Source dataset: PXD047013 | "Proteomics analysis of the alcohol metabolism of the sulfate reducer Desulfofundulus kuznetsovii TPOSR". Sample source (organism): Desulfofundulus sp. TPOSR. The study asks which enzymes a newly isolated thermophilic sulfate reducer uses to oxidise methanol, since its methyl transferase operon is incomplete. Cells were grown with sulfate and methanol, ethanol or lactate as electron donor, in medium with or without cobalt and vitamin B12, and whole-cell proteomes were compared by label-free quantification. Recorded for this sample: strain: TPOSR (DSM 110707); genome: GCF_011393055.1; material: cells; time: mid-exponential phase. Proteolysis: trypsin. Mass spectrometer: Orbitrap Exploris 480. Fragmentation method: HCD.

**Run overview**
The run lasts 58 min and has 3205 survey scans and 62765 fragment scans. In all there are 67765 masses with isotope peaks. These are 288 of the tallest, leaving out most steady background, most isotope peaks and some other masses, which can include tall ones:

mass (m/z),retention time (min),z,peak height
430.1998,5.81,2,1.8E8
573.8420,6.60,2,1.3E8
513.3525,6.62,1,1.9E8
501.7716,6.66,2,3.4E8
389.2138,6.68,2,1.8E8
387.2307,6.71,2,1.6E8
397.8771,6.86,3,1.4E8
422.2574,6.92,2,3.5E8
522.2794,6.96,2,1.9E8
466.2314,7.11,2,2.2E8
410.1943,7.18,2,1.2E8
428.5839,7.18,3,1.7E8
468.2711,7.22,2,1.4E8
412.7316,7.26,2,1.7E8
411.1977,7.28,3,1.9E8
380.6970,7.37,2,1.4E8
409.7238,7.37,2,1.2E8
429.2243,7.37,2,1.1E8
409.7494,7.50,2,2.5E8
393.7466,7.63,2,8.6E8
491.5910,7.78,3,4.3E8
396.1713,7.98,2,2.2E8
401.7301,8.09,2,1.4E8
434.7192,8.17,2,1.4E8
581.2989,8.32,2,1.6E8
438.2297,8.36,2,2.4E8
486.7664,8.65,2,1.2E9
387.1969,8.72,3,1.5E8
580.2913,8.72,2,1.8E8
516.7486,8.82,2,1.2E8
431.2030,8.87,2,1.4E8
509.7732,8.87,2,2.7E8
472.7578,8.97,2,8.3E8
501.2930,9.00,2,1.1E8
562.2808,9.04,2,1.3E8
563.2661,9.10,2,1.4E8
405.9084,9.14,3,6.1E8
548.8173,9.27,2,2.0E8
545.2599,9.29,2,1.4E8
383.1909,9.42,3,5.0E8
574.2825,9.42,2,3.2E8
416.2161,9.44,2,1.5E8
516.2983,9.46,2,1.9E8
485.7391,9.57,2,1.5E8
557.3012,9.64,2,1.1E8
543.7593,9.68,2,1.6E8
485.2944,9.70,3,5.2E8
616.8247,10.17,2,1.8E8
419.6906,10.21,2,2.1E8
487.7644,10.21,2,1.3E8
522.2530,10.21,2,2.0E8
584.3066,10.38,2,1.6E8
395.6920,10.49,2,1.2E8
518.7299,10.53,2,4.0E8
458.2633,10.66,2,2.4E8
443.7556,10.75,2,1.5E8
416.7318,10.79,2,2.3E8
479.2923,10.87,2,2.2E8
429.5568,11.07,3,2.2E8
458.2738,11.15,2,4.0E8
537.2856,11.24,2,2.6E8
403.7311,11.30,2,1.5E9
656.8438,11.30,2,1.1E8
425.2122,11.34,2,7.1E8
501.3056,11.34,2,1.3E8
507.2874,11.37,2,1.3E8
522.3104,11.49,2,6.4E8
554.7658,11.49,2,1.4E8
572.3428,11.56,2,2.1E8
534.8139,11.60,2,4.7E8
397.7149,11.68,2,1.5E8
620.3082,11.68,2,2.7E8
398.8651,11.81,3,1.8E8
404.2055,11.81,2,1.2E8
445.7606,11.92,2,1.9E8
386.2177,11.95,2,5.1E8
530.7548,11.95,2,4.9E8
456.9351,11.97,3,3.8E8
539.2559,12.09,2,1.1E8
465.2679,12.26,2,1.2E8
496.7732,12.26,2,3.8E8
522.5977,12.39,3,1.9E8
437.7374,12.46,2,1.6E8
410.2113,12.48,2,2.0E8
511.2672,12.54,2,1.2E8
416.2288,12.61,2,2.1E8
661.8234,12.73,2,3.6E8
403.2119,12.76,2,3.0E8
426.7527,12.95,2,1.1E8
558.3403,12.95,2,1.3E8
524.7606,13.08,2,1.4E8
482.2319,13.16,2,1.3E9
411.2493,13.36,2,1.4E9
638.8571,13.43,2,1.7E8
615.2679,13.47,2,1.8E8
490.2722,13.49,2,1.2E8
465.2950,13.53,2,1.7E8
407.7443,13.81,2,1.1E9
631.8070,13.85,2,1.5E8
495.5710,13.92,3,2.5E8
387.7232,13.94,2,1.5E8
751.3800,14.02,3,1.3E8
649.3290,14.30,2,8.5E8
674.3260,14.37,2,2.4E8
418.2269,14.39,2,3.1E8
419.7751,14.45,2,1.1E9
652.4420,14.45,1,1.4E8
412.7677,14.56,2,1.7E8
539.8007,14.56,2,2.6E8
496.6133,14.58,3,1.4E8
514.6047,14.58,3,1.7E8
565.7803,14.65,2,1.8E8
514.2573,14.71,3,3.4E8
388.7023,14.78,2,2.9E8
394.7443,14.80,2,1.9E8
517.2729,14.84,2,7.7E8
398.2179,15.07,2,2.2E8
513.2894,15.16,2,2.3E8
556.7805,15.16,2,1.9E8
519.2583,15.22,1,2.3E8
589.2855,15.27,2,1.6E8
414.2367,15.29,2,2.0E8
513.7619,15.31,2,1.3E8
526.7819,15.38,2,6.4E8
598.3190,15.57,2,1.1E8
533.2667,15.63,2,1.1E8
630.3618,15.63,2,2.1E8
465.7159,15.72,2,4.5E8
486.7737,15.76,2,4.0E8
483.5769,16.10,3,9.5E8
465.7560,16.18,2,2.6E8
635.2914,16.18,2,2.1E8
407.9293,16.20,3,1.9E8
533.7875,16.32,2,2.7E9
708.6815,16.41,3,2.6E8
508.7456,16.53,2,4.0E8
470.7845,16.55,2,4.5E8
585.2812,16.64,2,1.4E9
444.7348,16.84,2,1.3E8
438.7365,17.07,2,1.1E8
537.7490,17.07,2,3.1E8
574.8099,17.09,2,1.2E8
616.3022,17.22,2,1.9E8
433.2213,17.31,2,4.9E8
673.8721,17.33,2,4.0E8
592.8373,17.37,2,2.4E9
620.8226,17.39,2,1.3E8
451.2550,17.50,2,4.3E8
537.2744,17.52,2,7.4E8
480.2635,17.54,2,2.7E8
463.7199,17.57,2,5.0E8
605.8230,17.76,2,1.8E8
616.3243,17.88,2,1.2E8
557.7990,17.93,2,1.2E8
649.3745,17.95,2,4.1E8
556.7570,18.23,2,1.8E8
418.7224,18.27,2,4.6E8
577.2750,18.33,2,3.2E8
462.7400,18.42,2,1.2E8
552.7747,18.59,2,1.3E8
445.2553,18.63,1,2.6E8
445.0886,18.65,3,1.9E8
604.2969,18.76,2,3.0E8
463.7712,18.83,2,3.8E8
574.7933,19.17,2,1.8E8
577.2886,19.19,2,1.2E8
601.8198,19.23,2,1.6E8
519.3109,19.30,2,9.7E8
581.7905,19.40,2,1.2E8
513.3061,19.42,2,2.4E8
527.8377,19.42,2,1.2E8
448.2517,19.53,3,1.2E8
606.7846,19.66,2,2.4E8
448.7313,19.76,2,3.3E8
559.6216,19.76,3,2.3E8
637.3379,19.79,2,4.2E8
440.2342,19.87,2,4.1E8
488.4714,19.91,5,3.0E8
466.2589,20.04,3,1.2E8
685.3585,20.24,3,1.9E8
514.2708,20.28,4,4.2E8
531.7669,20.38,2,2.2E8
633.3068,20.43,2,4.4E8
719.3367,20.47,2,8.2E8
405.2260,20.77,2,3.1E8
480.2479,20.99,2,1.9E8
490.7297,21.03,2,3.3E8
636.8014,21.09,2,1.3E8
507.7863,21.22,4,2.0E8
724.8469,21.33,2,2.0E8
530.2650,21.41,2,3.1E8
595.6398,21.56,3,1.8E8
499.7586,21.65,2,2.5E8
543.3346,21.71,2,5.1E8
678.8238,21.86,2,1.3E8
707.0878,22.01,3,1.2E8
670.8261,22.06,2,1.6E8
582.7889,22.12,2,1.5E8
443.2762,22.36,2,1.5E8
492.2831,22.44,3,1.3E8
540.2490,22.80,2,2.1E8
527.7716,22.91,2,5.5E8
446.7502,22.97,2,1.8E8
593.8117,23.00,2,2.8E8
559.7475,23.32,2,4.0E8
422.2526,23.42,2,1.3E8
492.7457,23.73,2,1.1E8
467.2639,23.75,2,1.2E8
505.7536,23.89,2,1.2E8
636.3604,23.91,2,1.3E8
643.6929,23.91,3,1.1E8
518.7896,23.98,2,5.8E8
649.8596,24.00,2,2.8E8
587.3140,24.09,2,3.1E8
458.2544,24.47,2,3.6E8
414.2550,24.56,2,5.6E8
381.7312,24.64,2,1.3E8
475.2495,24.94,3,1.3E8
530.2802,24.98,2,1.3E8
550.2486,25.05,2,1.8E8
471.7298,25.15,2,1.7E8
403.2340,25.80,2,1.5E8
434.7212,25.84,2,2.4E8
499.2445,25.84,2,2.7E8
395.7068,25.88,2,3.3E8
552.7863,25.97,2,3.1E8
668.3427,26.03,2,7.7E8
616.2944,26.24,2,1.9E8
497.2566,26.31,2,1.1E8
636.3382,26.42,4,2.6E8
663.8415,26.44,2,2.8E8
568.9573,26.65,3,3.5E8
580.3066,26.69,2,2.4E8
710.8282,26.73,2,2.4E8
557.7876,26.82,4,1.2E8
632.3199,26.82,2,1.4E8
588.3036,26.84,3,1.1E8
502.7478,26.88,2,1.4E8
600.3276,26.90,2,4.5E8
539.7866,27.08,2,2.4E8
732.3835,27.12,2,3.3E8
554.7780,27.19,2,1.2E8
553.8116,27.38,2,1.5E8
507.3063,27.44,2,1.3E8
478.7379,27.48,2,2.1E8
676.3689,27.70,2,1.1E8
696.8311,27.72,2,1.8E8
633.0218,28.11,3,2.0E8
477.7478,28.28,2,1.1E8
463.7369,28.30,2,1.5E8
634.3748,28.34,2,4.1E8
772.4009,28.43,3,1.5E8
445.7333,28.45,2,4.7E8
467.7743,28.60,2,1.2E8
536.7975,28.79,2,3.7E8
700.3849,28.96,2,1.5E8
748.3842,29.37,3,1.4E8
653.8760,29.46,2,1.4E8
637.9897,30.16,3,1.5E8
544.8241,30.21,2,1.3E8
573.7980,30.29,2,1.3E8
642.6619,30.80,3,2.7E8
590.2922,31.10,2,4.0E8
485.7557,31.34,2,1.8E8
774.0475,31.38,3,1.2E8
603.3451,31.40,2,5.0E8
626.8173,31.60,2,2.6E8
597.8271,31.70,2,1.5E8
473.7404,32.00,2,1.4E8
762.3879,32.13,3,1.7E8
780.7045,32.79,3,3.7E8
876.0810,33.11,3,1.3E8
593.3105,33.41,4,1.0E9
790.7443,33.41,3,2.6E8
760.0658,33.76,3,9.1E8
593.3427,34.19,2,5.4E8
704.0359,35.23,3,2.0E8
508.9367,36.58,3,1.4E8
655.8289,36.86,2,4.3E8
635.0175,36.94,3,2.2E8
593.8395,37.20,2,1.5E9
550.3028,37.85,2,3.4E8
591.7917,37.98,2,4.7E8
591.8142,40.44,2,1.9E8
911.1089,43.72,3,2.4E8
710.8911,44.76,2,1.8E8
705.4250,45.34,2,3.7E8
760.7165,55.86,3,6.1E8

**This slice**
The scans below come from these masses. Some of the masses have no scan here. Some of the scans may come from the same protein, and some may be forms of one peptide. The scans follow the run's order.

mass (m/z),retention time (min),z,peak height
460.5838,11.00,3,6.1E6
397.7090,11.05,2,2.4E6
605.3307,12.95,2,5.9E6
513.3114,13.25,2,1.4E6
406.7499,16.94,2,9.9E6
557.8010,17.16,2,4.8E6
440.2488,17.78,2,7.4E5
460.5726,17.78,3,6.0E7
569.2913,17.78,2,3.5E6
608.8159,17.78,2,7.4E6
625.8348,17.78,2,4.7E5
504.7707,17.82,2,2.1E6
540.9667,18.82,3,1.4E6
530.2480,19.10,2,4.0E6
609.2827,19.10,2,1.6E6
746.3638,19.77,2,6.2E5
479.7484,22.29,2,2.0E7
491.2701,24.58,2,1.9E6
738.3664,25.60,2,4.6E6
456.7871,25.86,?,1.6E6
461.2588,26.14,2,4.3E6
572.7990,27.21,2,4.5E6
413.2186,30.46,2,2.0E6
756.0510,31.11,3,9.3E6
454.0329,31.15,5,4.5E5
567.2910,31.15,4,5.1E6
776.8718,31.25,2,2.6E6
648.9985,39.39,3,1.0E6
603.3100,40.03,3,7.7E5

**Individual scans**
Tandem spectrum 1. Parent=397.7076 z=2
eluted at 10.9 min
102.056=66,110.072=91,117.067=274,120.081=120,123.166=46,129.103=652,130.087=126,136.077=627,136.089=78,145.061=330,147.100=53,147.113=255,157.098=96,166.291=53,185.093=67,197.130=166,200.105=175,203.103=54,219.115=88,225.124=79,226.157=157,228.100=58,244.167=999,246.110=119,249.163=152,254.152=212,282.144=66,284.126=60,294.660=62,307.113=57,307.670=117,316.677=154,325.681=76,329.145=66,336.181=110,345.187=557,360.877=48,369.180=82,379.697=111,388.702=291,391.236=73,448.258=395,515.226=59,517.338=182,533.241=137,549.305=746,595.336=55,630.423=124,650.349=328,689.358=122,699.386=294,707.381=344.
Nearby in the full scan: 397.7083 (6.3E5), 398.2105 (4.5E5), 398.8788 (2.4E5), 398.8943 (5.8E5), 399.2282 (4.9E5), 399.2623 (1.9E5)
Peaks accounted for: 147.113 y1 | 244.167 y2 | 391.236 y3 | 448.258 y4 | 549.305 y5 | 650.349 y6 | 325.681 y6(2+) | 707.381 y7 | 145.061 b2 | 246.110 b3 | 129.103 y1-H2O | 130.087 y1-NH3 | 226.157 y2-H2O | 316.677 y6-H2O(2+) | 345.187 y7-H2O(2+) | 228.100 b3-H2O | 329.145 b4-H2O | 533.241 b6-H2O | 117.067 a2 | 388.702 precursor-H2O(2+) | 185.093 int(TT-H2O) | 203.103 int(TT) | 120.081 immonium F
Interpretation: SGTTGFPK
ID confidence: 99%
Next best: none close
From: Fatty-acyl-CoA synthase (SAMN02745219_01463, A0A1M6FGX7, Desulfofundulus thermosubterraneus)

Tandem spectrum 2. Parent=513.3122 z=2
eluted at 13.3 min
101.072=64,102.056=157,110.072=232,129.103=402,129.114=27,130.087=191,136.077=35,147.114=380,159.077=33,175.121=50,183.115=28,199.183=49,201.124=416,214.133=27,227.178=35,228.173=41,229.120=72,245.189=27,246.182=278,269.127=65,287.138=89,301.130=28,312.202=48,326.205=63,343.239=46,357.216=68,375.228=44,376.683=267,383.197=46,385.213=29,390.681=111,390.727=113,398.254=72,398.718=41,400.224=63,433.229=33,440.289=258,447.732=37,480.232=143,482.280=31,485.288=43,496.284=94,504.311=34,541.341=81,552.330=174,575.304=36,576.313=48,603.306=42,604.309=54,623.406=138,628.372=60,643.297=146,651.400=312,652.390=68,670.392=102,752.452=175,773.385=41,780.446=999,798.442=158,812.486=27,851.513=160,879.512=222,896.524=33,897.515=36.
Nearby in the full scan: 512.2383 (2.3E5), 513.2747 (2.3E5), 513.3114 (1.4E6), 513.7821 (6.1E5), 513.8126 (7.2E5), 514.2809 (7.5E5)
Peaks accounted for: 147.114 y1 | 246.182 y2 | 375.228 y3 | 628.372 y6 | 812.486 y8 | 214.133 b2 | 398.254 b4 | 552.330 b6 | 651.400 b7 | 326.205 b7(2+) | 780.446 b8 | 390.727 b8(2+) | 879.512 b9 | 129.103 y1-H2O | 130.087 y1-NH3 | 228.173 y2-H2O | 357.216 y3-H2O | 623.406 a7 | 752.452 a8 | 851.513 a9 | 504.311 precursor-H2O(2+) | 201.124 int(VE-CO) | 229.120 int(VE) | 383.197 int(PGVE) | 385.213 int(GVEV) | 102.056 immonium E | 129.114 immonium R
Interpretation: GRALPGVEVK
ID confidence: 99%
Next best: none close
From: Fatty-acyl-CoA synthase (SAMN02745219_01463, A0A1M6FGX7, Desulfofundulus thermosubterraneus)

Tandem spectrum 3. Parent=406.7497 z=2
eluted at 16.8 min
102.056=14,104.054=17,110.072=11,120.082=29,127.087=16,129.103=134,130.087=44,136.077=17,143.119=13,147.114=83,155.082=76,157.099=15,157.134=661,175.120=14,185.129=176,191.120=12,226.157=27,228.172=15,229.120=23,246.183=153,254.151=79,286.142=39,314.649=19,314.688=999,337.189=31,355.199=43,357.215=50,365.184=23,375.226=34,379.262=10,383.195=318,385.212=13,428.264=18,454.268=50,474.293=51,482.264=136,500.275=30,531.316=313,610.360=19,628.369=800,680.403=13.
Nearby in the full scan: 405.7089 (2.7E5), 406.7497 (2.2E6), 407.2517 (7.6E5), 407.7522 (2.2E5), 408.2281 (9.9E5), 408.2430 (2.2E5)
Relative to scan 2, this peptide measures about 213.12 Da lighter. Recurring here: that scan's y1, y2, y3 and y6. Moved by the same mass: scan 2's b4 to 185.129 (b2 here).
Peaks accounted for: 147.114 y1 | 246.183 y2 | 375.226 y3 | 474.293 y4 | 531.316 y5 | 628.369 y6 | 314.688 y6(2+) | 185.129 b2 | 129.103 y1-H2O | 130.087 y1-NH3 | 228.172 y2-H2O | 357.215 y3-H2O | 610.360 y6-H2O | 157.134 a2 | 127.087 int(PG-CO) | 155.082 int(PG) | 157.099 int(GV) | 229.120 int(VE) | 254.151 int(PGV) | 286.142 int(GVE) | 383.195 int(PGVE) | 385.212 int(GVEV) | 482.264 int(PGVEV) | 102.056 immonium E
Interpretation: ALPGVEVK
ID confidence: 95%
Next best: none close
From: Fatty-acyl-CoA synthase (SAMN02745219_01463, A0A1M6FGX7, Desulfofundulus thermosubterraneus)

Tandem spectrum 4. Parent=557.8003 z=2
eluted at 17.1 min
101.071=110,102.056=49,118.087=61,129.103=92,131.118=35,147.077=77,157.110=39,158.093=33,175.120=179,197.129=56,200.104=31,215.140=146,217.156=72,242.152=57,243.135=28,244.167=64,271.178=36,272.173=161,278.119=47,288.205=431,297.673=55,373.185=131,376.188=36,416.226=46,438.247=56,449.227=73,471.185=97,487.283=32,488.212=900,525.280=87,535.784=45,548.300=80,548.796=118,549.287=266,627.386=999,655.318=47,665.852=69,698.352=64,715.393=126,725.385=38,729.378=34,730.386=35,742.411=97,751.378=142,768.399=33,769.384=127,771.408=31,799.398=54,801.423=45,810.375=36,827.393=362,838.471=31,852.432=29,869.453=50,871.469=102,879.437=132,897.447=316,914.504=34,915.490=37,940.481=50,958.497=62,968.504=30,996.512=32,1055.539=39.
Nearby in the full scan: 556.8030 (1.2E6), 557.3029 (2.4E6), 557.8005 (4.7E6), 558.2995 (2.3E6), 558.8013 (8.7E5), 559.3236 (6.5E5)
Peaks accounted for: 175.120 y1 | 288.205 y2 | 627.386 y5 | 742.411 y6 | 958.497 y8 | 373.185 b3 | 488.212 b4 | 698.352 b6 | 827.393 b7 | 940.481 b8 | 157.110 y1-H2O | 158.093 y1-NH3 | 271.178 y2-NH3 | 725.385 y6-NH3 | 471.185 b4-NH3 | 799.398 a7 | 548.796 precursor-H2O(2+) | 549.287 precursor-NH3(2+) | 215.140 int(LE-CO) | 243.135 int(LE) | 102.056 immonium E
Interpretation: RTDDPLEIR
ID confidence: 99%
Next best: none close
From: Fatty-acyl-CoA synthase (SAMN02745219_01463, A0A1M6FGX7, Desulfofundulus thermosubterraneus)

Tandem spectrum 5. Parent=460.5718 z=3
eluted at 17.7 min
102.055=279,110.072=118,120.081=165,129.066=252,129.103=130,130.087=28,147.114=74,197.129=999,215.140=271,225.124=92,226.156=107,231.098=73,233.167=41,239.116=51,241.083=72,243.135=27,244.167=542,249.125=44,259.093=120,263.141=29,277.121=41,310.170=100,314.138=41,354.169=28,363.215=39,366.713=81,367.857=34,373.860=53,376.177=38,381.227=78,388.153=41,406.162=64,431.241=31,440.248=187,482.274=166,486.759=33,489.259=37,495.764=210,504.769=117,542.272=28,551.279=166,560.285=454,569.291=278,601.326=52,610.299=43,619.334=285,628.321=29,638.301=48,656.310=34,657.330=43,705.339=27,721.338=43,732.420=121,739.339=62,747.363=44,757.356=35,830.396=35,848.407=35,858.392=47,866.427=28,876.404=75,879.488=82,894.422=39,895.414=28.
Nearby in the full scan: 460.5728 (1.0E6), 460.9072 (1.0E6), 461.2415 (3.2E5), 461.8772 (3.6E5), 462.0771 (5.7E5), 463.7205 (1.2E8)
Peaks accounted for: 147.114 y1 | 244.167 y2 | 381.227 y3 | 482.274 y4 | 619.334 y5 | 310.170 y5(2+) | 732.420 y6 | 366.713 y6(2+) | 879.488 y7 | 440.248 y7(2+) | 504.769 y8(2+) | 569.291 y9(2+) | 243.135 b2 | 129.103 y1-H2O | 130.087 y1-NH3 | 226.156 y2-H2O | 363.215 y3-H2O | 601.326 y5-H2O | 431.241 y7-H2O(2+) | 495.764 y8-H2O(2+) | 560.285 y9-H2O(2+) | 225.124 b2-H2O | 354.169 b3-H2O | 102.055 a1 | 215.140 a2 | 231.098 int(EE-CO) | 239.116 int(HT) | 241.083 int(EE-H2O) | 249.125 int(EF-CO) | 259.093 int(EE) | 277.121 int(EF) | 376.177 int(HTH) | 388.153 int(EEF-H2O) | 406.162 int(EEF) | 489.259 int(LHTH) | 110.072 immonium H | 120.081 immonium F
Interpretation: EIEEFLHTHPK
ID confidence: 99%
Next best: none close
From: Fatty-acyl-CoA synthase (SAMN02745219_01463, A0A1M6FGX7, Desulfofundulus thermosubterraneus)

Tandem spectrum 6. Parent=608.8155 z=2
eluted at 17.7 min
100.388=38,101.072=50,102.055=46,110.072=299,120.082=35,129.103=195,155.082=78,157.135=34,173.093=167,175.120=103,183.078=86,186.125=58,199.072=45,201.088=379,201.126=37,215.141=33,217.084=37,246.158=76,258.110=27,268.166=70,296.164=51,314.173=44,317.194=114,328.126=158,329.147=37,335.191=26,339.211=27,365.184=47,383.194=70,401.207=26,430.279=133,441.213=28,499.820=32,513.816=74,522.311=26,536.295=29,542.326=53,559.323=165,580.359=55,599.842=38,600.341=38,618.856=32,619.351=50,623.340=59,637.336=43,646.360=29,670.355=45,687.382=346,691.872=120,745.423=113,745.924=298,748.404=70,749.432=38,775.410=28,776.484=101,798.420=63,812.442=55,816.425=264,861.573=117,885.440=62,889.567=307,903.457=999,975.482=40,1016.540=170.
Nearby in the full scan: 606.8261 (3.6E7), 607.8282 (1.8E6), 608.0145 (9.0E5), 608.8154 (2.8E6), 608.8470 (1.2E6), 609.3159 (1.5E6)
Peaks accounted for: 175.120 y1 | 246.158 y2 | 317.194 y3 | 430.279 y4 | 559.323 y5 | 687.382 y6 | 816.425 y7 | 903.457 y8 | 1016.540 y9 | 201.088 b2 | 314.173 b3 | 401.207 b4 | 670.355 y6-NH3 | 335.191 y6-H2O(2+) | 798.420 y7-H2O | 885.440 y8-H2O | 183.078 b2-H2O | 296.164 b3-H2O | 383.194 b4-H2O | 102.055 a1 | 173.093 a2 | 199.072 int(SE-H2O) | 201.126 int(IS) | 217.084 int(SE) | 258.110 int(EQ) | 101.072 immonium Q
Interpretation: EAISEQELAAR
ID confidence: 99%
Next best: none close
From: Fatty-acyl-CoA synthase (SAMN02745219_01463, A0A1M6FGX7, Desulfofundulus thermosubterraneus)

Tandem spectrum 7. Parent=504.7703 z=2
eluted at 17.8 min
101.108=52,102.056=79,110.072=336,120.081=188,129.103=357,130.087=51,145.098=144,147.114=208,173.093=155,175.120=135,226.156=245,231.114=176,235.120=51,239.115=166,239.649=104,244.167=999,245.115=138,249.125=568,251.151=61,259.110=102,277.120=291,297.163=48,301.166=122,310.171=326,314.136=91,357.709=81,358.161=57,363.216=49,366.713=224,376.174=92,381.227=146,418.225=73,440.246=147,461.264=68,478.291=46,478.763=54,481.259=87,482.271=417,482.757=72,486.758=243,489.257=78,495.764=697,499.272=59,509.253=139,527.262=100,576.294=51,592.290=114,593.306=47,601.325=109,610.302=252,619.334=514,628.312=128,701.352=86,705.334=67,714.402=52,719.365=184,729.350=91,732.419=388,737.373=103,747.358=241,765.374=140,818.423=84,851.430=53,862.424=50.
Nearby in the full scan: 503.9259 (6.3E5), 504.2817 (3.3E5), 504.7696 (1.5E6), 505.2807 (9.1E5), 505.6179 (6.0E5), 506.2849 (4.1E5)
Against scan 5, this peptide measures about 371.17 Da lighter. The peaks in common include that scan's y2, y3, y4, y5, y5(2+), y6, y6(2+) and y7(2+).
Peaks accounted for: 147.114 y1 | 244.167 y2 | 381.227 y3 | 482.271 y4 | 619.334 y5 | 310.171 y5(2+) | 732.419 y6 | 366.713 y6(2+) | 440.246 y7(2+) | 277.120 b2 | 527.262 b4 | 628.312 b5 | 765.374 b6 | 862.424 b7 | 129.103 y1-H2O | 130.087 y1-NH3 | 226.156 y2-H2O | 363.216 y3-H2O | 601.325 y5-H2O | 301.166 y5-H2O(2+) | 714.402 y6-H2O | 357.709 y6-H2O(2+) | 259.110 b2-H2O | 509.253 b4-H2O | 610.302 b5-H2O | 747.358 b6-H2O | 102.056 a1 | 249.125 a2 | 499.272 a4 | 737.373 a6 | 495.764 precursor-H2O(2+) | 235.120 int(HP) | 239.115 int(HT) | 251.151 int(LH) | 358.161 int(HTH-H2O) | 376.174 int(HTH) | 489.257 int(LHTH) | 101.108 immonium K | 110.072 immonium H | 120.081 immonium F
Interpretation: EFLHTHPK
ID confidence: 99%
Next best: none close
From: Fatty-acyl-CoA synthase (SAMN02745219_01463, A0A1M6FGX7, Desulfofundulus thermosubterraneus)

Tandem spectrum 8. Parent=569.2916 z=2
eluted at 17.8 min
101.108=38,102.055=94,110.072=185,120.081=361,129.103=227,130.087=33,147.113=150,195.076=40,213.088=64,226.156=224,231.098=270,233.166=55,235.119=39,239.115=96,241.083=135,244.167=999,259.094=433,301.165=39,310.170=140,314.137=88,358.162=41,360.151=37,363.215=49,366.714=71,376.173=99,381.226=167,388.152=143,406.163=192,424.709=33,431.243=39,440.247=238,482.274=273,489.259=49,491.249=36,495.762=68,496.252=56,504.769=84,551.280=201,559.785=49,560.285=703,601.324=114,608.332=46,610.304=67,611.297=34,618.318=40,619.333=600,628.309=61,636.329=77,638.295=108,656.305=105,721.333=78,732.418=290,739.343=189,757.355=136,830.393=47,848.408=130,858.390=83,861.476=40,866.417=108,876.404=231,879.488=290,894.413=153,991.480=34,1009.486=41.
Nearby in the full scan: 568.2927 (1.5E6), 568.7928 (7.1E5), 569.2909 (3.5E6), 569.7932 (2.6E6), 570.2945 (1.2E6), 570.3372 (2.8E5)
Compared with scan 7, the neutral mass is about 129.04 Da heavier. The peaks in common include that scan's y2, y3, y4, y5, y5(2+), y6, y6(2+) and y7(2+). Moved by the same mass: that scan's b2 to 406.163 (b3 here), b4 to 656.305 (b5 here), b5 to 757.355 (b6 here), b6 to 894.413 (b7 here).
Peaks accounted for: 147.113 y1 | 244.167 y2 | 381.226 y3 | 482.274 y4 | 619.333 y5 | 310.170 y5(2+) | 732.418 y6 | 366.714 y6(2+) | 879.488 y7 | 440.247 y7(2+) | 504.769 y8(2+) | 259.094 b2 | 406.163 b3 | 656.305 b5 | 757.355 b6 | 894.413 b7 | 129.103 y1-H2O | 130.087 y1-NH3 | 226.156 y2-H2O | 363.215 y3-H2O | 601.324 y5-H2O | 301.165 y5-H2O(2+) | 861.476 y7-H2O | 431.243 y7-H2O(2+) | 495.762 y8-H2O(2+) | 496.252 y8-NH3(2+) | 241.083 b2-H2O | 388.152 b3-H2O | 638.295 b5-H2O | 739.343 b6-H2O | 876.404 b7-H2O | 102.055 a1 | 231.098 a2 | 628.309 a5 | 866.417 a7 | 560.285 precursor-H2O(2+) | 235.119 int(HP) | 239.115 int(HT) | 358.162 int(HTH-H2O) | 376.173 int(HTH) | 489.259 int(LHTH) | 101.108 immonium K | 110.072 immonium H | 120.081 immonium F
Interpretation: EEFLHTHPK
ID confidence: 99%
Next best: none close
From: Fatty-acyl-CoA synthase (SAMN02745219_01463, A0A1M6FGX7, Desulfofundulus thermosubterraneus)

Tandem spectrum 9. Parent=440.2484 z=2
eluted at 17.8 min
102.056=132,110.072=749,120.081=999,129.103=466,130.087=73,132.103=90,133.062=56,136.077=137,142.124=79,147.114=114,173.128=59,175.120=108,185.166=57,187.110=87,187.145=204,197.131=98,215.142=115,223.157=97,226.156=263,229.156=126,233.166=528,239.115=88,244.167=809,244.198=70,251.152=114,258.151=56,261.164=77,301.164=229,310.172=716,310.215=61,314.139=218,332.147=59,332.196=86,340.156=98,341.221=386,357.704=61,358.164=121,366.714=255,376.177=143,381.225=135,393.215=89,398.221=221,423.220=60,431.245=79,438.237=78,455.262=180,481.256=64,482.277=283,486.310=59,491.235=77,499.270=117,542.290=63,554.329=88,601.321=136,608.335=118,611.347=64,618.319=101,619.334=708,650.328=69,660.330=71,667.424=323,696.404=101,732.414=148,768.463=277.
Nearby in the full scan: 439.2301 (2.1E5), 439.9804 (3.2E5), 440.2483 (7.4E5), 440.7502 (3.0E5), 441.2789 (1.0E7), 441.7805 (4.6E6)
Against scan 7, the neutral mass is about 129.04 Da lighter. Shared peaks include that scan's y1, y2, y3, y4, y5, y5(2+), y6 and y6(2+). Moved by the same mass: that scan's b4 to 398.221 (b3 here), b5 to 499.270 (b4 here).
Peaks accounted for: 147.114 y1 | 244.167 y2 | 381.225 y3 | 482.277 y4 | 619.334 y5 | 310.172 y5(2+) | 732.414 y6 | 366.714 y6(2+) | 261.164 b2 | 398.221 b3 | 499.270 b4 | 129.103 y1-H2O | 130.087 y1-NH3 | 226.156 y2-H2O | 601.321 y5-H2O | 301.164 y5-H2O(2+) | 357.704 y6-H2O(2+) | 481.256 b4-H2O | 618.319 b5-H2O | 233.166 a2 | 431.245 precursor-H2O(2+) | 223.157 int(LH-CO) | 239.115 int(HT) | 251.152 int(LH) | 358.164 int(HTH-H2O) | 376.177 int(HTH) | 110.072 immonium H | 120.081 immonium F
Interpretation: FLHTHPK
ID confidence: 99%
Next best: none close
From: Fatty-acyl-CoA synthase (SAMN02745219_01463, A0A1M6FGX7, Desulfofundulus thermosubterraneus)

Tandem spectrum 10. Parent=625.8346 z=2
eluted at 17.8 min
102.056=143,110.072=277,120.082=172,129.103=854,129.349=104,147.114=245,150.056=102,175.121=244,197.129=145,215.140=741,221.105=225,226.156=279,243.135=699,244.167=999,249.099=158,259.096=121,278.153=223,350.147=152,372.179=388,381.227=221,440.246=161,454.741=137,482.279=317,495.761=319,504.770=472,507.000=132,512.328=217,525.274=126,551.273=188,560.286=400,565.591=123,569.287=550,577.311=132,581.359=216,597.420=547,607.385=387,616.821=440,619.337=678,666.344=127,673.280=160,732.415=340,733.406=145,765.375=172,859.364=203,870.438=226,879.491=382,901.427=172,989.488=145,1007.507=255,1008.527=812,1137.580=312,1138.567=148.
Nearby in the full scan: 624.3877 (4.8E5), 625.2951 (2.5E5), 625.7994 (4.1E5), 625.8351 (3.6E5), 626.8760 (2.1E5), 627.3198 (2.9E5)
Relative to scan 8, this peptide measures about 113.09 Da heavier. The two peak together, so the shorter may have broken off the longer in the ion source. The peaks in common include that scan's y2, y3, y4, y5, y6, y7, y7(2+) and y8(2+). Moved by the same mass: that scan's b2 to 372.179 (b3 here), b6 to 870.438 (b7 here), b7 to 1007.507 (b8 here).
Peaks accounted for: 147.114 y1 | 244.167 y2 | 381.227 y3 | 482.279 y4 | 619.337 y5 | 732.415 y6 | 879.491 y7 | 440.246 y7(2+) | 1008.527 y8 | 504.770 y8(2+) | 1137.580 y9 | 569.287 y9(2+) | 243.135 b2 | 372.179 b3 | 870.438 b7 | 1007.507 b8 | 129.103 y1-H2O | 226.156 y2-H2O | 495.761 y8-H2O(2+) | 560.286 y9-H2O(2+) | 989.488 b8-H2O | 215.140 a2 | 616.821 precursor-H2O(2+) | 259.096 int(EE) | 102.056 immonium E | 110.072 immonium H | 120.082 immonium F
Interpretation: IEEFLHTHPK
ID confidence: 99%
Next best: none close
From: Fatty-acyl-CoA synthase (SAMN02745219_01463, A0A1M6FGX7, Desulfofundulus thermosubterraneus)

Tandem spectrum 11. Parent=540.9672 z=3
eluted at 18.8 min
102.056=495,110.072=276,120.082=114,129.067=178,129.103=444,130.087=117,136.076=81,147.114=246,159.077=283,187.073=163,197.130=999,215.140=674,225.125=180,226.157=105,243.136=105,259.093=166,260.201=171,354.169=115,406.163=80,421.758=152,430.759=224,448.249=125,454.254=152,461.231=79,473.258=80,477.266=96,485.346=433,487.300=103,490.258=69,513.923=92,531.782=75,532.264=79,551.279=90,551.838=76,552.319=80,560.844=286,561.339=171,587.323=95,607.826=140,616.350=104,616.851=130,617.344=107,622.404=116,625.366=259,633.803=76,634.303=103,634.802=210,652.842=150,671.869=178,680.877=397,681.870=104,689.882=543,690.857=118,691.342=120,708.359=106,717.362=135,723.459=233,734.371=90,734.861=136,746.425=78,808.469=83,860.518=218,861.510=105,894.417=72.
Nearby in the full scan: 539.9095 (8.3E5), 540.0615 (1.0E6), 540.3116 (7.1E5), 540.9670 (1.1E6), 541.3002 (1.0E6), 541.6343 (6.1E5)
Against scan 5, this peptide measures about 241.19 Da heavier. The peaks in common include scan 5's b2 and y1. Shifted by that mass, divided by the ion's charge: that scan's y2 to 485.346 (y4 here), y3 to 622.404 (y5 here), y4 to 723.459 (y6 here), y5 to 860.518 (y7 here), y5(2+) to 430.759 (y7(2+) here).
Peaks accounted for: 147.114 y1 | 260.201 y2 | 485.346 y4 | 622.404 y5 | 723.459 y6 | 860.518 y7 | 430.759 y7(2+) | 487.300 y8(2+) | 560.844 y9(2+) | 625.366 y10(2+) | 689.882 y11(2+) | 746.425 y12(2+) | 243.136 b2 | 129.103 y1-H2O | 130.087 y1-NH3 | 421.758 y7-H2O(2+) | 551.838 y9-H2O(2+) | 552.319 y9-NH3(2+) | 616.350 y10-H2O(2+) | 616.851 y10-NH3(2+) | 680.877 y11-H2O(2+) | 225.125 b2-H2O | 354.169 b3-H2O | 102.056 a1 | 215.140 a2 | 226.157 int(PK) | 259.093 int(EE) | 406.163 int(EEF) | 110.072 immonium H | 120.082 immonium F
Interpretation: EIEEFLHTHPKIK
ID confidence: 99%
Next best: none close
From: Fatty-acyl-CoA synthase (SAMN02745219_01463, A0A1M6FGX7, Desulfofundulus thermosubterraneus)

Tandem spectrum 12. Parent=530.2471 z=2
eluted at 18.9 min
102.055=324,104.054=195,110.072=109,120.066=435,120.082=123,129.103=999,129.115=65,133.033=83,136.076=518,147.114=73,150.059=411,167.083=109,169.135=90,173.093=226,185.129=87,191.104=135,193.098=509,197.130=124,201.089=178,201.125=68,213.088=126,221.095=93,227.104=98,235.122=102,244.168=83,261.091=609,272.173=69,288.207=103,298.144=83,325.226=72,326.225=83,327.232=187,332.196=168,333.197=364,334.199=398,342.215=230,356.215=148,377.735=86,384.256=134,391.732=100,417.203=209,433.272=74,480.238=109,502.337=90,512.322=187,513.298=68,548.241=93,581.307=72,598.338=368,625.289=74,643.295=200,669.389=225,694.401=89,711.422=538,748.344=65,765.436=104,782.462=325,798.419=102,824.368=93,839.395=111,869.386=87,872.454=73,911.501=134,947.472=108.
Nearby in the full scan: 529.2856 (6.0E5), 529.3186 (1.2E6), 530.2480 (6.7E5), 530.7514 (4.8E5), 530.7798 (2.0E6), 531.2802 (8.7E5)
Peaks accounted for: 120.066 y1 | 191.104 y2 | 417.203 y4 | 548.241 y5 | 839.395 y7 | 221.095 b2 | 643.295 b5 | 869.386 b7 | 102.055 y1-H2O | 173.093 y2-H2O | 625.289 b5-H2O | 193.098 a2 | 298.144 int(PEA) | 104.054 immonium M | 136.076 immonium Y
Interpretation: GYYKMPEAT
ID confidence: 98%
Next best: none close
From: Fatty-acyl-CoA synthase (SAMN02745219_01463, A0A1M6FGX7, Desulfofundulus thermosubterraneus)

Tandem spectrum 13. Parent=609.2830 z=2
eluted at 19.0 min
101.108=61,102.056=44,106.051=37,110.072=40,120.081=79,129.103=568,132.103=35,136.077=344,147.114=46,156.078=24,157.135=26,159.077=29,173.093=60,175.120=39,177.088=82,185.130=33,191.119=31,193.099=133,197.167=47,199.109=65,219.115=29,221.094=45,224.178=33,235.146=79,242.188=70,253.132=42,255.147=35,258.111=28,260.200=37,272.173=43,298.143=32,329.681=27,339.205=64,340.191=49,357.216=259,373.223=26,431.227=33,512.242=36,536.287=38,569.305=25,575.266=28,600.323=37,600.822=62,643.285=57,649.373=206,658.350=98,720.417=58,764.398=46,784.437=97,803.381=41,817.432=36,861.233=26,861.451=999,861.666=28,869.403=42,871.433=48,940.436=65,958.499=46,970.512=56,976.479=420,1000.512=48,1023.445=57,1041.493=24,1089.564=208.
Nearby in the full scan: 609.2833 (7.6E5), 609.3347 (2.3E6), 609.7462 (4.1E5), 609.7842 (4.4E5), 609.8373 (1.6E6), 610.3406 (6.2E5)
Compared with scan 12, the neutral mass is about 158.07 Da heavier. The two peak together, so the shorter may have broken off the longer in the ion source. Shared peaks include scan 12's b2, b5 and b7. Moved by the same mass: that scan's y4 to 575.266 (y6 here).
Peaks accounted for: 106.051 y1 | 177.088 y2 | 575.266 y6 | 221.094 b2 | 512.242 b4 | 643.285 b5 | 869.403 b7 | 940.436 b8 | 1041.493 b9 | 159.077 y2-H2O | 1023.445 b9-H2O | 193.099 a2 | 101.108 immonium K | 102.056 immonium E | 136.077 immonium Y
Interpretation: GYYKMPEATAS
ID confidence: 80%
Next best: none close
From: Fatty-acyl-CoA synthase (SAMN02745219_01463, A0A1M6FGX7, Desulfofundulus thermosubterraneus), if the peptide is right

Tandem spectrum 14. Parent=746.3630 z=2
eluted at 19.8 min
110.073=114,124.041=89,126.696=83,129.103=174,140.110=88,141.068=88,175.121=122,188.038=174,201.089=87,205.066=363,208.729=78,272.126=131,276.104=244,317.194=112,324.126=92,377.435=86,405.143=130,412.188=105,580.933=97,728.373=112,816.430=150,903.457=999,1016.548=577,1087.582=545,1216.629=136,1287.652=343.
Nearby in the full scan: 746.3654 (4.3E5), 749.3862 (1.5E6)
Relative to scan 6, this peptide measures about 275.10 Da heavier. The peaks in common include scan 6's y1, y3, y7, y8 and y9.
Peaks accounted for: 175.121 y1 | 317.194 y3 | 816.430 y7 | 903.457 y8 | 1016.548 y9 | 1087.582 y10 | 1216.629 y11 | 1287.652 y12 | 205.066 b2 | 276.104 b3 | 405.143 b4 | 141.068 b2-CH4SO | 412.188 b5-CH4SO | 201.089 int(AE) | 272.126 int(AEA)
Interpretation: GM(ox)AEAISEQELAAR
ID confidence: 99%
Next best: none close
From: Fatty-acyl-CoA synthase (SAMN02745219_01463, A0A1M6FGX7, Desulfofundulus thermosubterraneus)

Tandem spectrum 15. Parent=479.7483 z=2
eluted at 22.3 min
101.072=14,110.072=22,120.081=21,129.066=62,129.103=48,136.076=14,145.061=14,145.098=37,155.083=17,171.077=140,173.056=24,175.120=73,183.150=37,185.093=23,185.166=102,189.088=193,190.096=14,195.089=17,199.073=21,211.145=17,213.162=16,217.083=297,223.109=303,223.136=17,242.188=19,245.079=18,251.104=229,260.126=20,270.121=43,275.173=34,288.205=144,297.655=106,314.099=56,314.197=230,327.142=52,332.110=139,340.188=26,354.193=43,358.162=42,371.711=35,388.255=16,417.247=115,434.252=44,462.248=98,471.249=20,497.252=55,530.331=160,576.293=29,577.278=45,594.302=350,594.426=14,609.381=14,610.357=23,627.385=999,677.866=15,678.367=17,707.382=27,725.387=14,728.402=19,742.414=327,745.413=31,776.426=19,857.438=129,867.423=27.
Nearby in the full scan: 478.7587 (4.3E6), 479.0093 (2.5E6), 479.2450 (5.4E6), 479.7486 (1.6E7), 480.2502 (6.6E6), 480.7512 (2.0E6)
Compared with scan 4, this peptide measures about 156.10 Da lighter. Recurring here: scan 4's y1, y2, y5 and y6. Moved by the same mass: that scan's b3 to 217.083 (b2 here), b4 to 332.110 (b3 here).
Peaks accounted for: 175.120 y1 | 288.205 y2 | 417.247 y3 | 530.331 y4 | 627.385 y5 | 314.197 y5(2+) | 742.414 y6 | 371.711 y6(2+) | 857.438 y7 | 217.083 b2 | 332.110 b3 | 609.381 y5-H2O | 610.357 y5-NH3 | 725.387 y6-NH3 | 199.073 b2-H2O | 314.099 b3-H2O | 189.088 a2 | 183.150 int(PL-CO) | 211.145 int(PL) | 340.188 int(PLE)
Interpretation: TDDPLEIR
ID confidence: 99%
Next best: none close
From: Fatty-acyl-CoA synthase (SAMN02745219_01463, A0A1M6FGX7, Desulfofundulus thermosubterraneus)

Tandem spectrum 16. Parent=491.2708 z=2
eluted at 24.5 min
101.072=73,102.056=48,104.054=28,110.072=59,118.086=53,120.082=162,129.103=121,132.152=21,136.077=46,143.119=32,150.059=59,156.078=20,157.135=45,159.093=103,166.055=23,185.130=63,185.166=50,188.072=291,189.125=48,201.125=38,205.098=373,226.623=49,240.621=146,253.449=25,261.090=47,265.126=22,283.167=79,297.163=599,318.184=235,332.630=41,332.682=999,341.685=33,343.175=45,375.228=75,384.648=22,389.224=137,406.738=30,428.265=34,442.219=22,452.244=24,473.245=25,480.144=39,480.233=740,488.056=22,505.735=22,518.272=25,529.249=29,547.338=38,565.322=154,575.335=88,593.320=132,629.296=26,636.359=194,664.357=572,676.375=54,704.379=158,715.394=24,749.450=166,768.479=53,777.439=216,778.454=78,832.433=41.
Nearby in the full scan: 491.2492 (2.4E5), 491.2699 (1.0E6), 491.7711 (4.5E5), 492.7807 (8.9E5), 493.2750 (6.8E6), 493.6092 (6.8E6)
Peaks accounted for: 205.098 y1 | 318.184 y2 | 389.224 y3 | 343.175 b3 | 480.233 b4 | 240.621 b4(2+) | 593.320 b5 | 297.163 b5(2+) | 664.357 b6 | 332.682 b6(2+) | 777.439 b7 | 565.322 a5 | 636.359 a6 | 749.450 a7 | 157.135 int(IA-CO) | 185.130 int(IA) | 102.056 immonium E | 110.072 immonium H | 159.093 immonium W
Interpretation: RGEHIALW
ID confidence: 98%
Next best: none close
From: Fatty-acyl-CoA synthase (SAMN02745219_01463, A0A1M6FGX7, Desulfofundulus thermosubterraneus)

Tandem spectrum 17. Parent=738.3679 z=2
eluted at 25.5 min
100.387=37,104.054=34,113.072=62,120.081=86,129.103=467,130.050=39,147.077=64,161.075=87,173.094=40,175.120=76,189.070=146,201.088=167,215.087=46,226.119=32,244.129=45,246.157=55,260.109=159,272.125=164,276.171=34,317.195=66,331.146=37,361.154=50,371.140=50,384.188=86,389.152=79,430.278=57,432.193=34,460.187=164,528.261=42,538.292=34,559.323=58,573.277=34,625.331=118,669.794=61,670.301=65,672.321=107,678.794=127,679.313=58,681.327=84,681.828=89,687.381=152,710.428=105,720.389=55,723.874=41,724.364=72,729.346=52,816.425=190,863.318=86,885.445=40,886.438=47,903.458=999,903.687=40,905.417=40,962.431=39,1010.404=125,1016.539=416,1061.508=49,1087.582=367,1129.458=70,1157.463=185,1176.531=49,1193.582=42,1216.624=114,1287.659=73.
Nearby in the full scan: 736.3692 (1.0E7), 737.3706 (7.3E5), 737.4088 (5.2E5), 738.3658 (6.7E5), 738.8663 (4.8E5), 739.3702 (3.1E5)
Relative to scan 14, this peptide measures about 15.99 Da lighter. The peaks in common include that scan's y1, y3, y7, y8, y9, y10, y11 and y12. Moved by the same mass: that scan's b2 to 189.070, b3 to 260.109, b4 to 389.152.
Peaks accounted for: 175.120 y1 | 246.157 y2 | 317.195 y3 | 430.278 y4 | 559.323 y5 | 687.381 y6 | 816.425 y7 | 903.458 y8 | 1016.539 y9 | 1087.582 y10 | 1216.624 y11 | 1287.659 y12 | 189.070 b2 | 260.109 b3 | 389.152 b4 | 460.187 b5 | 573.277 b6 | 885.445 y8-H2O | 886.438 y8-NH3 | 371.140 b4-H2O | 161.075 a2 | 361.154 a4 | 432.193 a5 | 173.094 int(AE-CO) | 201.088 int(AE) | 272.125 int(AEA) | 104.054 immonium M
Interpretation: GMAEAISEQELAAR
ID confidence: 99%
Next best: none close
From: Fatty-acyl-CoA synthase (SAMN02745219_01463, A0A1M6FGX7, Desulfofundulus thermosubterraneus)

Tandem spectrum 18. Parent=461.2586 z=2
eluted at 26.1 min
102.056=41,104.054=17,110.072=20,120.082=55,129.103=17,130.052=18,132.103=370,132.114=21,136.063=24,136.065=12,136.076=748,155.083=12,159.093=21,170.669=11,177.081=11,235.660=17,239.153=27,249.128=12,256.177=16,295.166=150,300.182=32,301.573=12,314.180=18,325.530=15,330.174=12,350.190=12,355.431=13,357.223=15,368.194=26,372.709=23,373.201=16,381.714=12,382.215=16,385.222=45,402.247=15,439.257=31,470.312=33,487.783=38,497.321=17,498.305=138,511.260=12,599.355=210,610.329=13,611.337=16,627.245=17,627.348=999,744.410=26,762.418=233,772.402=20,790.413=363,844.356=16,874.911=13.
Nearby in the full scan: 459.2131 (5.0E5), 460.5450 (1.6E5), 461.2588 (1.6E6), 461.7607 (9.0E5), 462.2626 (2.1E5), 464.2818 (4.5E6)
Peaks accounted for: 132.103 y1 | 295.166 y2 | 256.177 b2 | 385.222 b3 | 498.305 b4 | 627.348 b5 | 314.180 b5(2+) | 790.413 b6 | 239.153 b2-NH3 | 368.194 b3-NH3 | 772.402 b6-H2O | 357.223 a3 | 470.312 a4 | 599.355 a5 | 762.418 a6 | 102.056 immonium E | 136.076 immonium Y
Interpretation: VRELEYL
ID confidence: 95%
Next best: none close
From: Fatty-acyl-CoA synthase (SAMN02745219_01463, A0A1M6FGX7, Desulfofundulus thermosubterraneus)

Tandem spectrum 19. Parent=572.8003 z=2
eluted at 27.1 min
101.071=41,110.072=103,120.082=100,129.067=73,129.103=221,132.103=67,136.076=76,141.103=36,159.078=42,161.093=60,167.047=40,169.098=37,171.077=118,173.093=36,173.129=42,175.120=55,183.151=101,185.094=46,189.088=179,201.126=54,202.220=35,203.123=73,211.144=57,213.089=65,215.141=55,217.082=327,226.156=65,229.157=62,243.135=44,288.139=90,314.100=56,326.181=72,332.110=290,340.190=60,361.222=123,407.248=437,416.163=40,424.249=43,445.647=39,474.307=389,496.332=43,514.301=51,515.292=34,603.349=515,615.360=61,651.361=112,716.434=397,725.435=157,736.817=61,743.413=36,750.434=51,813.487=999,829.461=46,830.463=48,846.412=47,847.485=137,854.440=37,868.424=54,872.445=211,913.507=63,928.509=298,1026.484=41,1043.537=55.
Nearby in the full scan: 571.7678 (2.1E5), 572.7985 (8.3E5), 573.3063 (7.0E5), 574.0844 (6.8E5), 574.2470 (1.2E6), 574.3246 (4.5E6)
Relative to scan 15, this peptide measures about 186.10 Da heavier. Shared peaks include that scan's b2 and b3. Moved by the same mass: scan 15's y1 to 361.222 (y3 here), y2 to 474.307 (y4 here), y3 to 603.349 (y5 here), y4 to 716.434 (y6 here), y5 to 813.487 (y7 here).
Peaks accounted for: 361.222 y3 | 474.307 y4 | 603.349 y5 | 716.434 y6 | 813.487 y7 | 407.248 y7(2+) | 928.509 y8 | 1043.537 y9 | 217.082 b2 | 332.110 b3 | 314.100 b3-H2O | 189.088 a2 | 183.151 int(PL-CO) | 185.094 int(DP-CO) | 211.144 int(PL) | 213.089 int(DP) | 215.141 int(LE-CO) | 243.135 int(LE) | 340.190 int(PLE)
Interpretation: TDDPLEIRVS
ID confidence: 99%
Next best: none close
From: Fatty-acyl-CoA synthase (SAMN02745219_01463, A0A1M6FGX7, Desulfofundulus thermosubterraneus)

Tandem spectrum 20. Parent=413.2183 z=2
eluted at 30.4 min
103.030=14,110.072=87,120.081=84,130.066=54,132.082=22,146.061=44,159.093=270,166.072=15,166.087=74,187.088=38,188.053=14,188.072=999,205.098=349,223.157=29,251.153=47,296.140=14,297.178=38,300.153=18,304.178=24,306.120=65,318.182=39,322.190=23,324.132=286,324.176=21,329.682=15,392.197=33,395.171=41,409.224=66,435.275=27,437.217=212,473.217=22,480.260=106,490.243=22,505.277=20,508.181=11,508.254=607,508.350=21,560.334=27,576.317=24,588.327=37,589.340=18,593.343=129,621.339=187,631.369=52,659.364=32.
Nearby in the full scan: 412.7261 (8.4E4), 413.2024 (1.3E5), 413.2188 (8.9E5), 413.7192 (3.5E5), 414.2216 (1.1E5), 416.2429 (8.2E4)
Compared with scan 16, the neutral mass is about 156.11 Da lighter. Shared peaks include scan 16's y1 and y2. Shifted by that mass: scan 16's b4 to 324.132 (b3 here), b5 to 437.217 (b4 here), b6 to 508.254 (b5 here), b7 to 621.339 (b6 here).
Peaks accounted for: 205.098 y1 | 318.182 y2 | 324.132 b3 | 437.217 b4 | 508.254 b5 | 621.339 b6 | 187.088 y1-H2O | 306.120 b3-H2O | 490.243 b5-H2O | 296.140 a3 | 409.224 a4 | 480.260 a5 | 593.343 a6 | 223.157 int(HI-CO) | 251.153 int(HI) | 322.190 int(HIA) | 435.275 int(HIAL) | 110.072 immonium H | 159.093 immonium W
Interpretation: GEHIALW
ID confidence: 95%
Next best: none close
From: Fatty-acyl-CoA synthase (SAMN02745219_01463, A0A1M6FGX7, Desulfofundulus thermosubterraneus)

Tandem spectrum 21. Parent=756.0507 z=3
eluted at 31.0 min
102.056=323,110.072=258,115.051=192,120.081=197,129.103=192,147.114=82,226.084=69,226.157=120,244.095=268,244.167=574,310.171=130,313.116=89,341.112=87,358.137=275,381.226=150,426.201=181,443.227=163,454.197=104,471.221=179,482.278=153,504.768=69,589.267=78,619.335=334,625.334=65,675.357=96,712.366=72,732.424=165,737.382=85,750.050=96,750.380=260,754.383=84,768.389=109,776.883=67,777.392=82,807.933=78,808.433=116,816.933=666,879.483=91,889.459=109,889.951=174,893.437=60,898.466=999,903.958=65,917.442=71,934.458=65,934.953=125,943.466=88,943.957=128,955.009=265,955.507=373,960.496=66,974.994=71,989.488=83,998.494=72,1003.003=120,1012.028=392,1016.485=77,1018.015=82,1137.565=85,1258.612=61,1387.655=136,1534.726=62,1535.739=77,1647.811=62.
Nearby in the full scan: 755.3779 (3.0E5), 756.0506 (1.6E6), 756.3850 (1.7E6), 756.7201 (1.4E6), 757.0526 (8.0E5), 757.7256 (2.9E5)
Against scan 5, this peptide measures about 886.44 Da heavier. Shared peaks include scan 5's y2, y3, y4, y5, y5(2+), y6, y7 and y8(2+).
Peaks accounted for: 147.114 y1 | 244.167 y2 | 381.226 y3 | 482.278 y4 | 619.335 y5 | 310.171 y5(2+) | 732.424 y6 | 879.483 y7 | 504.768 y8(2+) | 1137.565 y9 | 816.933 y13(2+) | 898.466 y14(2+) | 955.009 y15(2+) | 1012.028 y16(2+) | 115.051 b2 | 244.095 b3 | 358.137 b4 | 471.221 b5 | 1016.485 b9 | 1258.612 b11 | 1387.655 b12 | 1534.726 b13 | 1647.811 b14 | 943.466 b16(2+) | 129.103 y1-H2O | 226.157 y2-H2O | 807.933 y13-H2O(2+) | 889.459 y14-H2O(2+) | 889.951 y14-NH3(2+) | 226.084 b3-H2O | 341.112 b4-NH3 | 454.197 b5-NH3 | 934.458 b16-H2O(2+) | 934.953 b16-NH3(2+) | 443.227 a5 | 750.050 precursor-H2O(3+) | 750.380 precursor-NH3(3+) | 625.334 int(PREIE) | 754.383 int(PREIEE) | 102.056 immonium E | 110.072 immonium H | 120.081 immonium F | 808.433 y13-H2O(2+) 13C | 955.507 y15(2+) 13C | 1535.739 b13 13C
Interpretation: GGENIYPREIEEFLHTHPK
ID confidence: 99%
Next best: none close
From: Fatty-acyl-CoA synthase (SAMN02745219_01463, A0A1M6FGX7, Desulfofundulus thermosubterraneus)

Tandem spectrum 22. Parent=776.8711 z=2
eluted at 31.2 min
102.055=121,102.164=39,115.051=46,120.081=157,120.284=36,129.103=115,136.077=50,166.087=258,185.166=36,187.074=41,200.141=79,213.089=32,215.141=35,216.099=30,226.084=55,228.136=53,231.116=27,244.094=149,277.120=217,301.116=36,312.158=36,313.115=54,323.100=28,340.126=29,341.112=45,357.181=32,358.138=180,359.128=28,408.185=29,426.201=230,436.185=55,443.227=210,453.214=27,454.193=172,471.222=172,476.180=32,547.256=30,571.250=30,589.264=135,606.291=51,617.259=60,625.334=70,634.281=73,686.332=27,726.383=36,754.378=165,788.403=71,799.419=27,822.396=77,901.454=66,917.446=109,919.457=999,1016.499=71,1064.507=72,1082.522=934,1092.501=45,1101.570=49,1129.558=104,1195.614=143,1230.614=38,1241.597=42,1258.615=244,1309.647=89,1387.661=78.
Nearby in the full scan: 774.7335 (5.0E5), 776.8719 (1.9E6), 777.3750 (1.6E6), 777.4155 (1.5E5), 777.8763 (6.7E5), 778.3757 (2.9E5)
Against scan 21, this peptide measures about 713.40 Da lighter. The peaks in common include scan 21's b2, b3, b4, b5, b11 and b12.
Peaks accounted for: 166.087 y1 | 822.396 y6 | 919.457 y7 | 1082.522 y8 | 1195.614 y9 | 1309.647 y10 | 115.051 b2 | 244.094 b3 | 358.138 b4 | 471.222 b5 | 634.281 b6 | 1129.558 b10 | 1258.615 b11 | 1387.661 b12 | 277.120 y2-H2O | 901.454 y7-H2O | 1064.507 y8-H2O | 226.084 b3-H2O | 340.126 b4-H2O | 341.112 b4-NH3 | 453.214 b5-H2O | 454.193 b5-NH3 | 617.259 b6-NH3 | 1241.597 b11-NH3 | 216.099 a3 | 443.227 a5 | 606.291 a6 | 1101.570 a10 | 1230.614 a11 | 187.074 int(GE) | 200.141 int(NI-CO) | 228.136 int(NI) | 301.116 int(GEN) | 357.181 int(ENI) | 625.334 int(PREIE) | 754.378 int(PREIEE) | 102.055 immonium E | 120.081 immonium F | 136.077 immonium Y
Interpretation: GGENIYPREIEEF
ID confidence: 99%
Next best: none close
From: Fatty-acyl-CoA synthase (SAMN02745219_01463, A0A1M6FGX7, Desulfofundulus thermosubterraneus)

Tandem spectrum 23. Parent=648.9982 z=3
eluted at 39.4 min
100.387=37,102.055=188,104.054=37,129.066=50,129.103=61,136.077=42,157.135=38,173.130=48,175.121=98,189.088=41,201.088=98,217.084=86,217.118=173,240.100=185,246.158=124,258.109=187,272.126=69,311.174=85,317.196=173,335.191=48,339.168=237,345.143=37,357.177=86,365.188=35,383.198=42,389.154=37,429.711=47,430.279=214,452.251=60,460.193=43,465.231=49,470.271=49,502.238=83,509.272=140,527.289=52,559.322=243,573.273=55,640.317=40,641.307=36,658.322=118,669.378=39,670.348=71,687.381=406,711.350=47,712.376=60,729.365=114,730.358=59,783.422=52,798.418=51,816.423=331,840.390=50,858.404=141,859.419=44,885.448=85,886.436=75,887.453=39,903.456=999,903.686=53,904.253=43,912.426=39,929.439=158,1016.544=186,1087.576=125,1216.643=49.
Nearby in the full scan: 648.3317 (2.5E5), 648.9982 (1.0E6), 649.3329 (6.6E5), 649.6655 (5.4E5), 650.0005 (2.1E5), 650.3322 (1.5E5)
Relative to scan 17, the neutral mass is about 469.25 Da heavier. Recurring here: scan 17's y3, y4, y5, y6, y7, y8, y9 and y10. Shifted by that mass: scan 17's b2 to 658.322 (b6 here), b3 to 729.365 (b7 here), b4 to 858.404 (b8 here), b5 to 929.439 (b9 here).
Peaks accounted for: 175.121 y1 | 246.158 y2 | 317.196 y3 | 430.279 y4 | 559.322 y5 | 687.381 y6 | 816.423 y7 | 903.456 y8 | 1016.544 y9 | 1087.576 y10 | 258.109 b2 | 357.177 b3 | 527.289 b5 | 658.322 b6 | 729.365 b7 | 858.404 b8 | 929.439 b9 | 669.378 y6-H2O | 670.348 y6-NH3 | 335.191 y6-H2O(2+) | 798.418 y7-H2O | 885.448 y8-H2O | 886.436 y8-NH3 | 240.100 b2-H2O | 339.168 b3-H2O | 452.251 b4-H2O | 509.272 b5-H2O | 640.317 b6-H2O | 641.307 b6-NH3 | 711.350 b7-H2O | 840.390 b8-H2O | 912.426 b9-NH3 | 102.055 a1 | 189.088 int(SE-CO) | 201.088 int(AE) | 217.084 int(SE) | 272.126 int(AEA) | 345.143 int(SEQ) | 389.154 int(GMAE) | 104.054 immonium M
Interpretation: EQVLGMAEAISEQELAAR
ID confidence: 99%
Next best: none close
From: Fatty-acyl-CoA synthase (SAMN02745219_01463, A0A1M6FGX7, Desulfofundulus thermosubterraneus)

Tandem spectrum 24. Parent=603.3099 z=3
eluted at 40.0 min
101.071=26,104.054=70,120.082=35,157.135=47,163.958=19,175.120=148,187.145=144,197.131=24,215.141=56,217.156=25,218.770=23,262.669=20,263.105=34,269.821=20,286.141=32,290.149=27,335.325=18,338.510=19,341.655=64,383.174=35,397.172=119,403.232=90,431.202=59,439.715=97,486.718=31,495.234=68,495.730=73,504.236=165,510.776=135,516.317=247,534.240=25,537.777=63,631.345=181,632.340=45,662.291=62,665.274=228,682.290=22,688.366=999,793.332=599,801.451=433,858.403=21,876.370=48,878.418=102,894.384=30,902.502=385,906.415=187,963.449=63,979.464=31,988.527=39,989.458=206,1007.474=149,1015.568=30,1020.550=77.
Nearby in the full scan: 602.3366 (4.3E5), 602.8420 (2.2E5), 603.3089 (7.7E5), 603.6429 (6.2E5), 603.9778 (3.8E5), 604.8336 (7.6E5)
Peaks accounted for: 175.120 y1 | 290.149 y2 | 403.232 y3 | 516.317 y4 | 631.345 y5 | 688.366 y6 | 801.451 y7 | 902.502 y8 | 665.274 b5 | 793.332 b6 | 397.172 b6(2+) | 906.415 b7 | 1007.474 b8 | 504.236 b8(2+) | 989.458 b8-H2O | 495.234 b8-H2O(2+) | 495.730 b8-NH3(2+) | 878.418 a7 | 187.145 int(IT-CO) | 197.131 int(IT-H2O) | 215.141 int(IT) | 263.105 int(FD) | 286.141 int(IGD) | 101.071 immonium Q | 104.054 immonium M | 120.082 immonium F
Interpretation: MDRFDQITIGDLLDR
ID confidence: 99%
Next best: none close
From: Fatty-acyl-CoA synthase (SAMN02745219_01463, A0A1M6FGX7, Desulfofundulus thermosubterraneus)

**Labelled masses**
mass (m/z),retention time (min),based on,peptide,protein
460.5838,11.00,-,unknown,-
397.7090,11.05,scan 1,SGTTGFPK,Fatty-acyl-CoA synthase (A0A1M6FGX7)
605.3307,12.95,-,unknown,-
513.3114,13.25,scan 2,GRALPGVEVK,Fatty-acyl-CoA synthase (A0A1M6FGX7)
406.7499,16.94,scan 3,ALPGVEVK,Fatty-acyl-CoA synthase (A0A1M6FGX7)
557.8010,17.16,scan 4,RTDDPLEIR,Fatty-acyl-CoA synthase (A0A1M6FGX7)
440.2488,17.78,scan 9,FLHTHPK,Fatty-acyl-CoA synthase (A0A1M6FGX7)
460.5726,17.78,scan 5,EIEEFLHTHPK,Fatty-acyl-CoA synthase (A0A1M6FGX7)
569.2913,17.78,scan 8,EEFLHTHPK,Fatty-acyl-CoA synthase (A0A1M6FGX7)
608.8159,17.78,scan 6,EAISEQELAAR,Fatty-acyl-CoA synthase (A0A1M6FGX7)
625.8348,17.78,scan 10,IEEFLHTHPK,Fatty-acyl-CoA synthase (A0A1M6FGX7)
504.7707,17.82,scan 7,EFLHTHPK,Fatty-acyl-CoA synthase (A0A1M6FGX7)
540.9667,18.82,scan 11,EIEEFLHTHPKIK,Fatty-acyl-CoA synthase (A0A1M6FGX7)
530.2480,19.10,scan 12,GYYKMPEAT,Fatty-acyl-CoA synthase (A0A1M6FGX7)
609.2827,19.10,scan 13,GYYKMPEATAS (uncertain),"Fatty-acyl-CoA synthase (A0A1M6FGX7), if the peptide is right"
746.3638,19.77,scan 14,GM(ox)AEAISEQELAAR,Fatty-acyl-CoA synthase (A0A1M6FGX7)
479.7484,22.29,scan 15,TDDPLEIR,Fatty-acyl-CoA synthase (A0A1M6FGX7)
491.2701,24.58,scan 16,RGEHIALW,Fatty-acyl-CoA synthase (A0A1M6FGX7)
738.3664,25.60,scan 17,GMAEAISEQELAAR,Fatty-acyl-CoA synthase (A0A1M6FGX7)
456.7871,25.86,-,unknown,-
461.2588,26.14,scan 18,VRELEYL,Fatty-acyl-CoA synthase (A0A1M6FGX7)
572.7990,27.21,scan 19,TDDPLEIRVS,Fatty-acyl-CoA synthase (A0A1M6FGX7)
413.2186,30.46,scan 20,GEHIALW,Fatty-acyl-CoA synthase (A0A1M6FGX7)
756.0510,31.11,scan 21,GGENIYPREIEEFLHTHPK,Fatty-acyl-CoA synthase (A0A1M6FGX7)
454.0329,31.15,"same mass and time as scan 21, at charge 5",GGENIYPREIEEFLHTHPK,Fatty-acyl-CoA synthase (A0A1M6FGX7)
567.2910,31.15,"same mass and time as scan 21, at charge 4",GGENIYPREIEEFLHTHPK,Fatty-acyl-CoA synthase (A0A1M6FGX7)
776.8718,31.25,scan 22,GGENIYPREIEEF,Fatty-acyl-CoA synthase (A0A1M6FGX7)
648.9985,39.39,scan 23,EQVLGMAEAISEQELAAR,Fatty-acyl-CoA synthase (A0A1M6FGX7)
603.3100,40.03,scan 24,MDRFDQITIGDLLDR,Fatty-acyl-CoA synthase (A0A1M6FGX7)

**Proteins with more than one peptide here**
- Scans 1, 2, 3, 4, 5, 6, 7, 8, 9, 10, 11, 12, 14, 15, 16, 17, 18, 19, 20, 21, 22, 23 and 24: 22 peptides of Fatty-acyl-CoA synthase (SAMN02745219_01463, A0A1M6FGX7, Desulfofundulus thermosubterraneus). These scans cover residues 1-15, 58-65, 95-101, 166-183, 199-206, 351-361, 364-373, 401-409 and 446-466 of its 554 residues. Scan 13 may belong here too.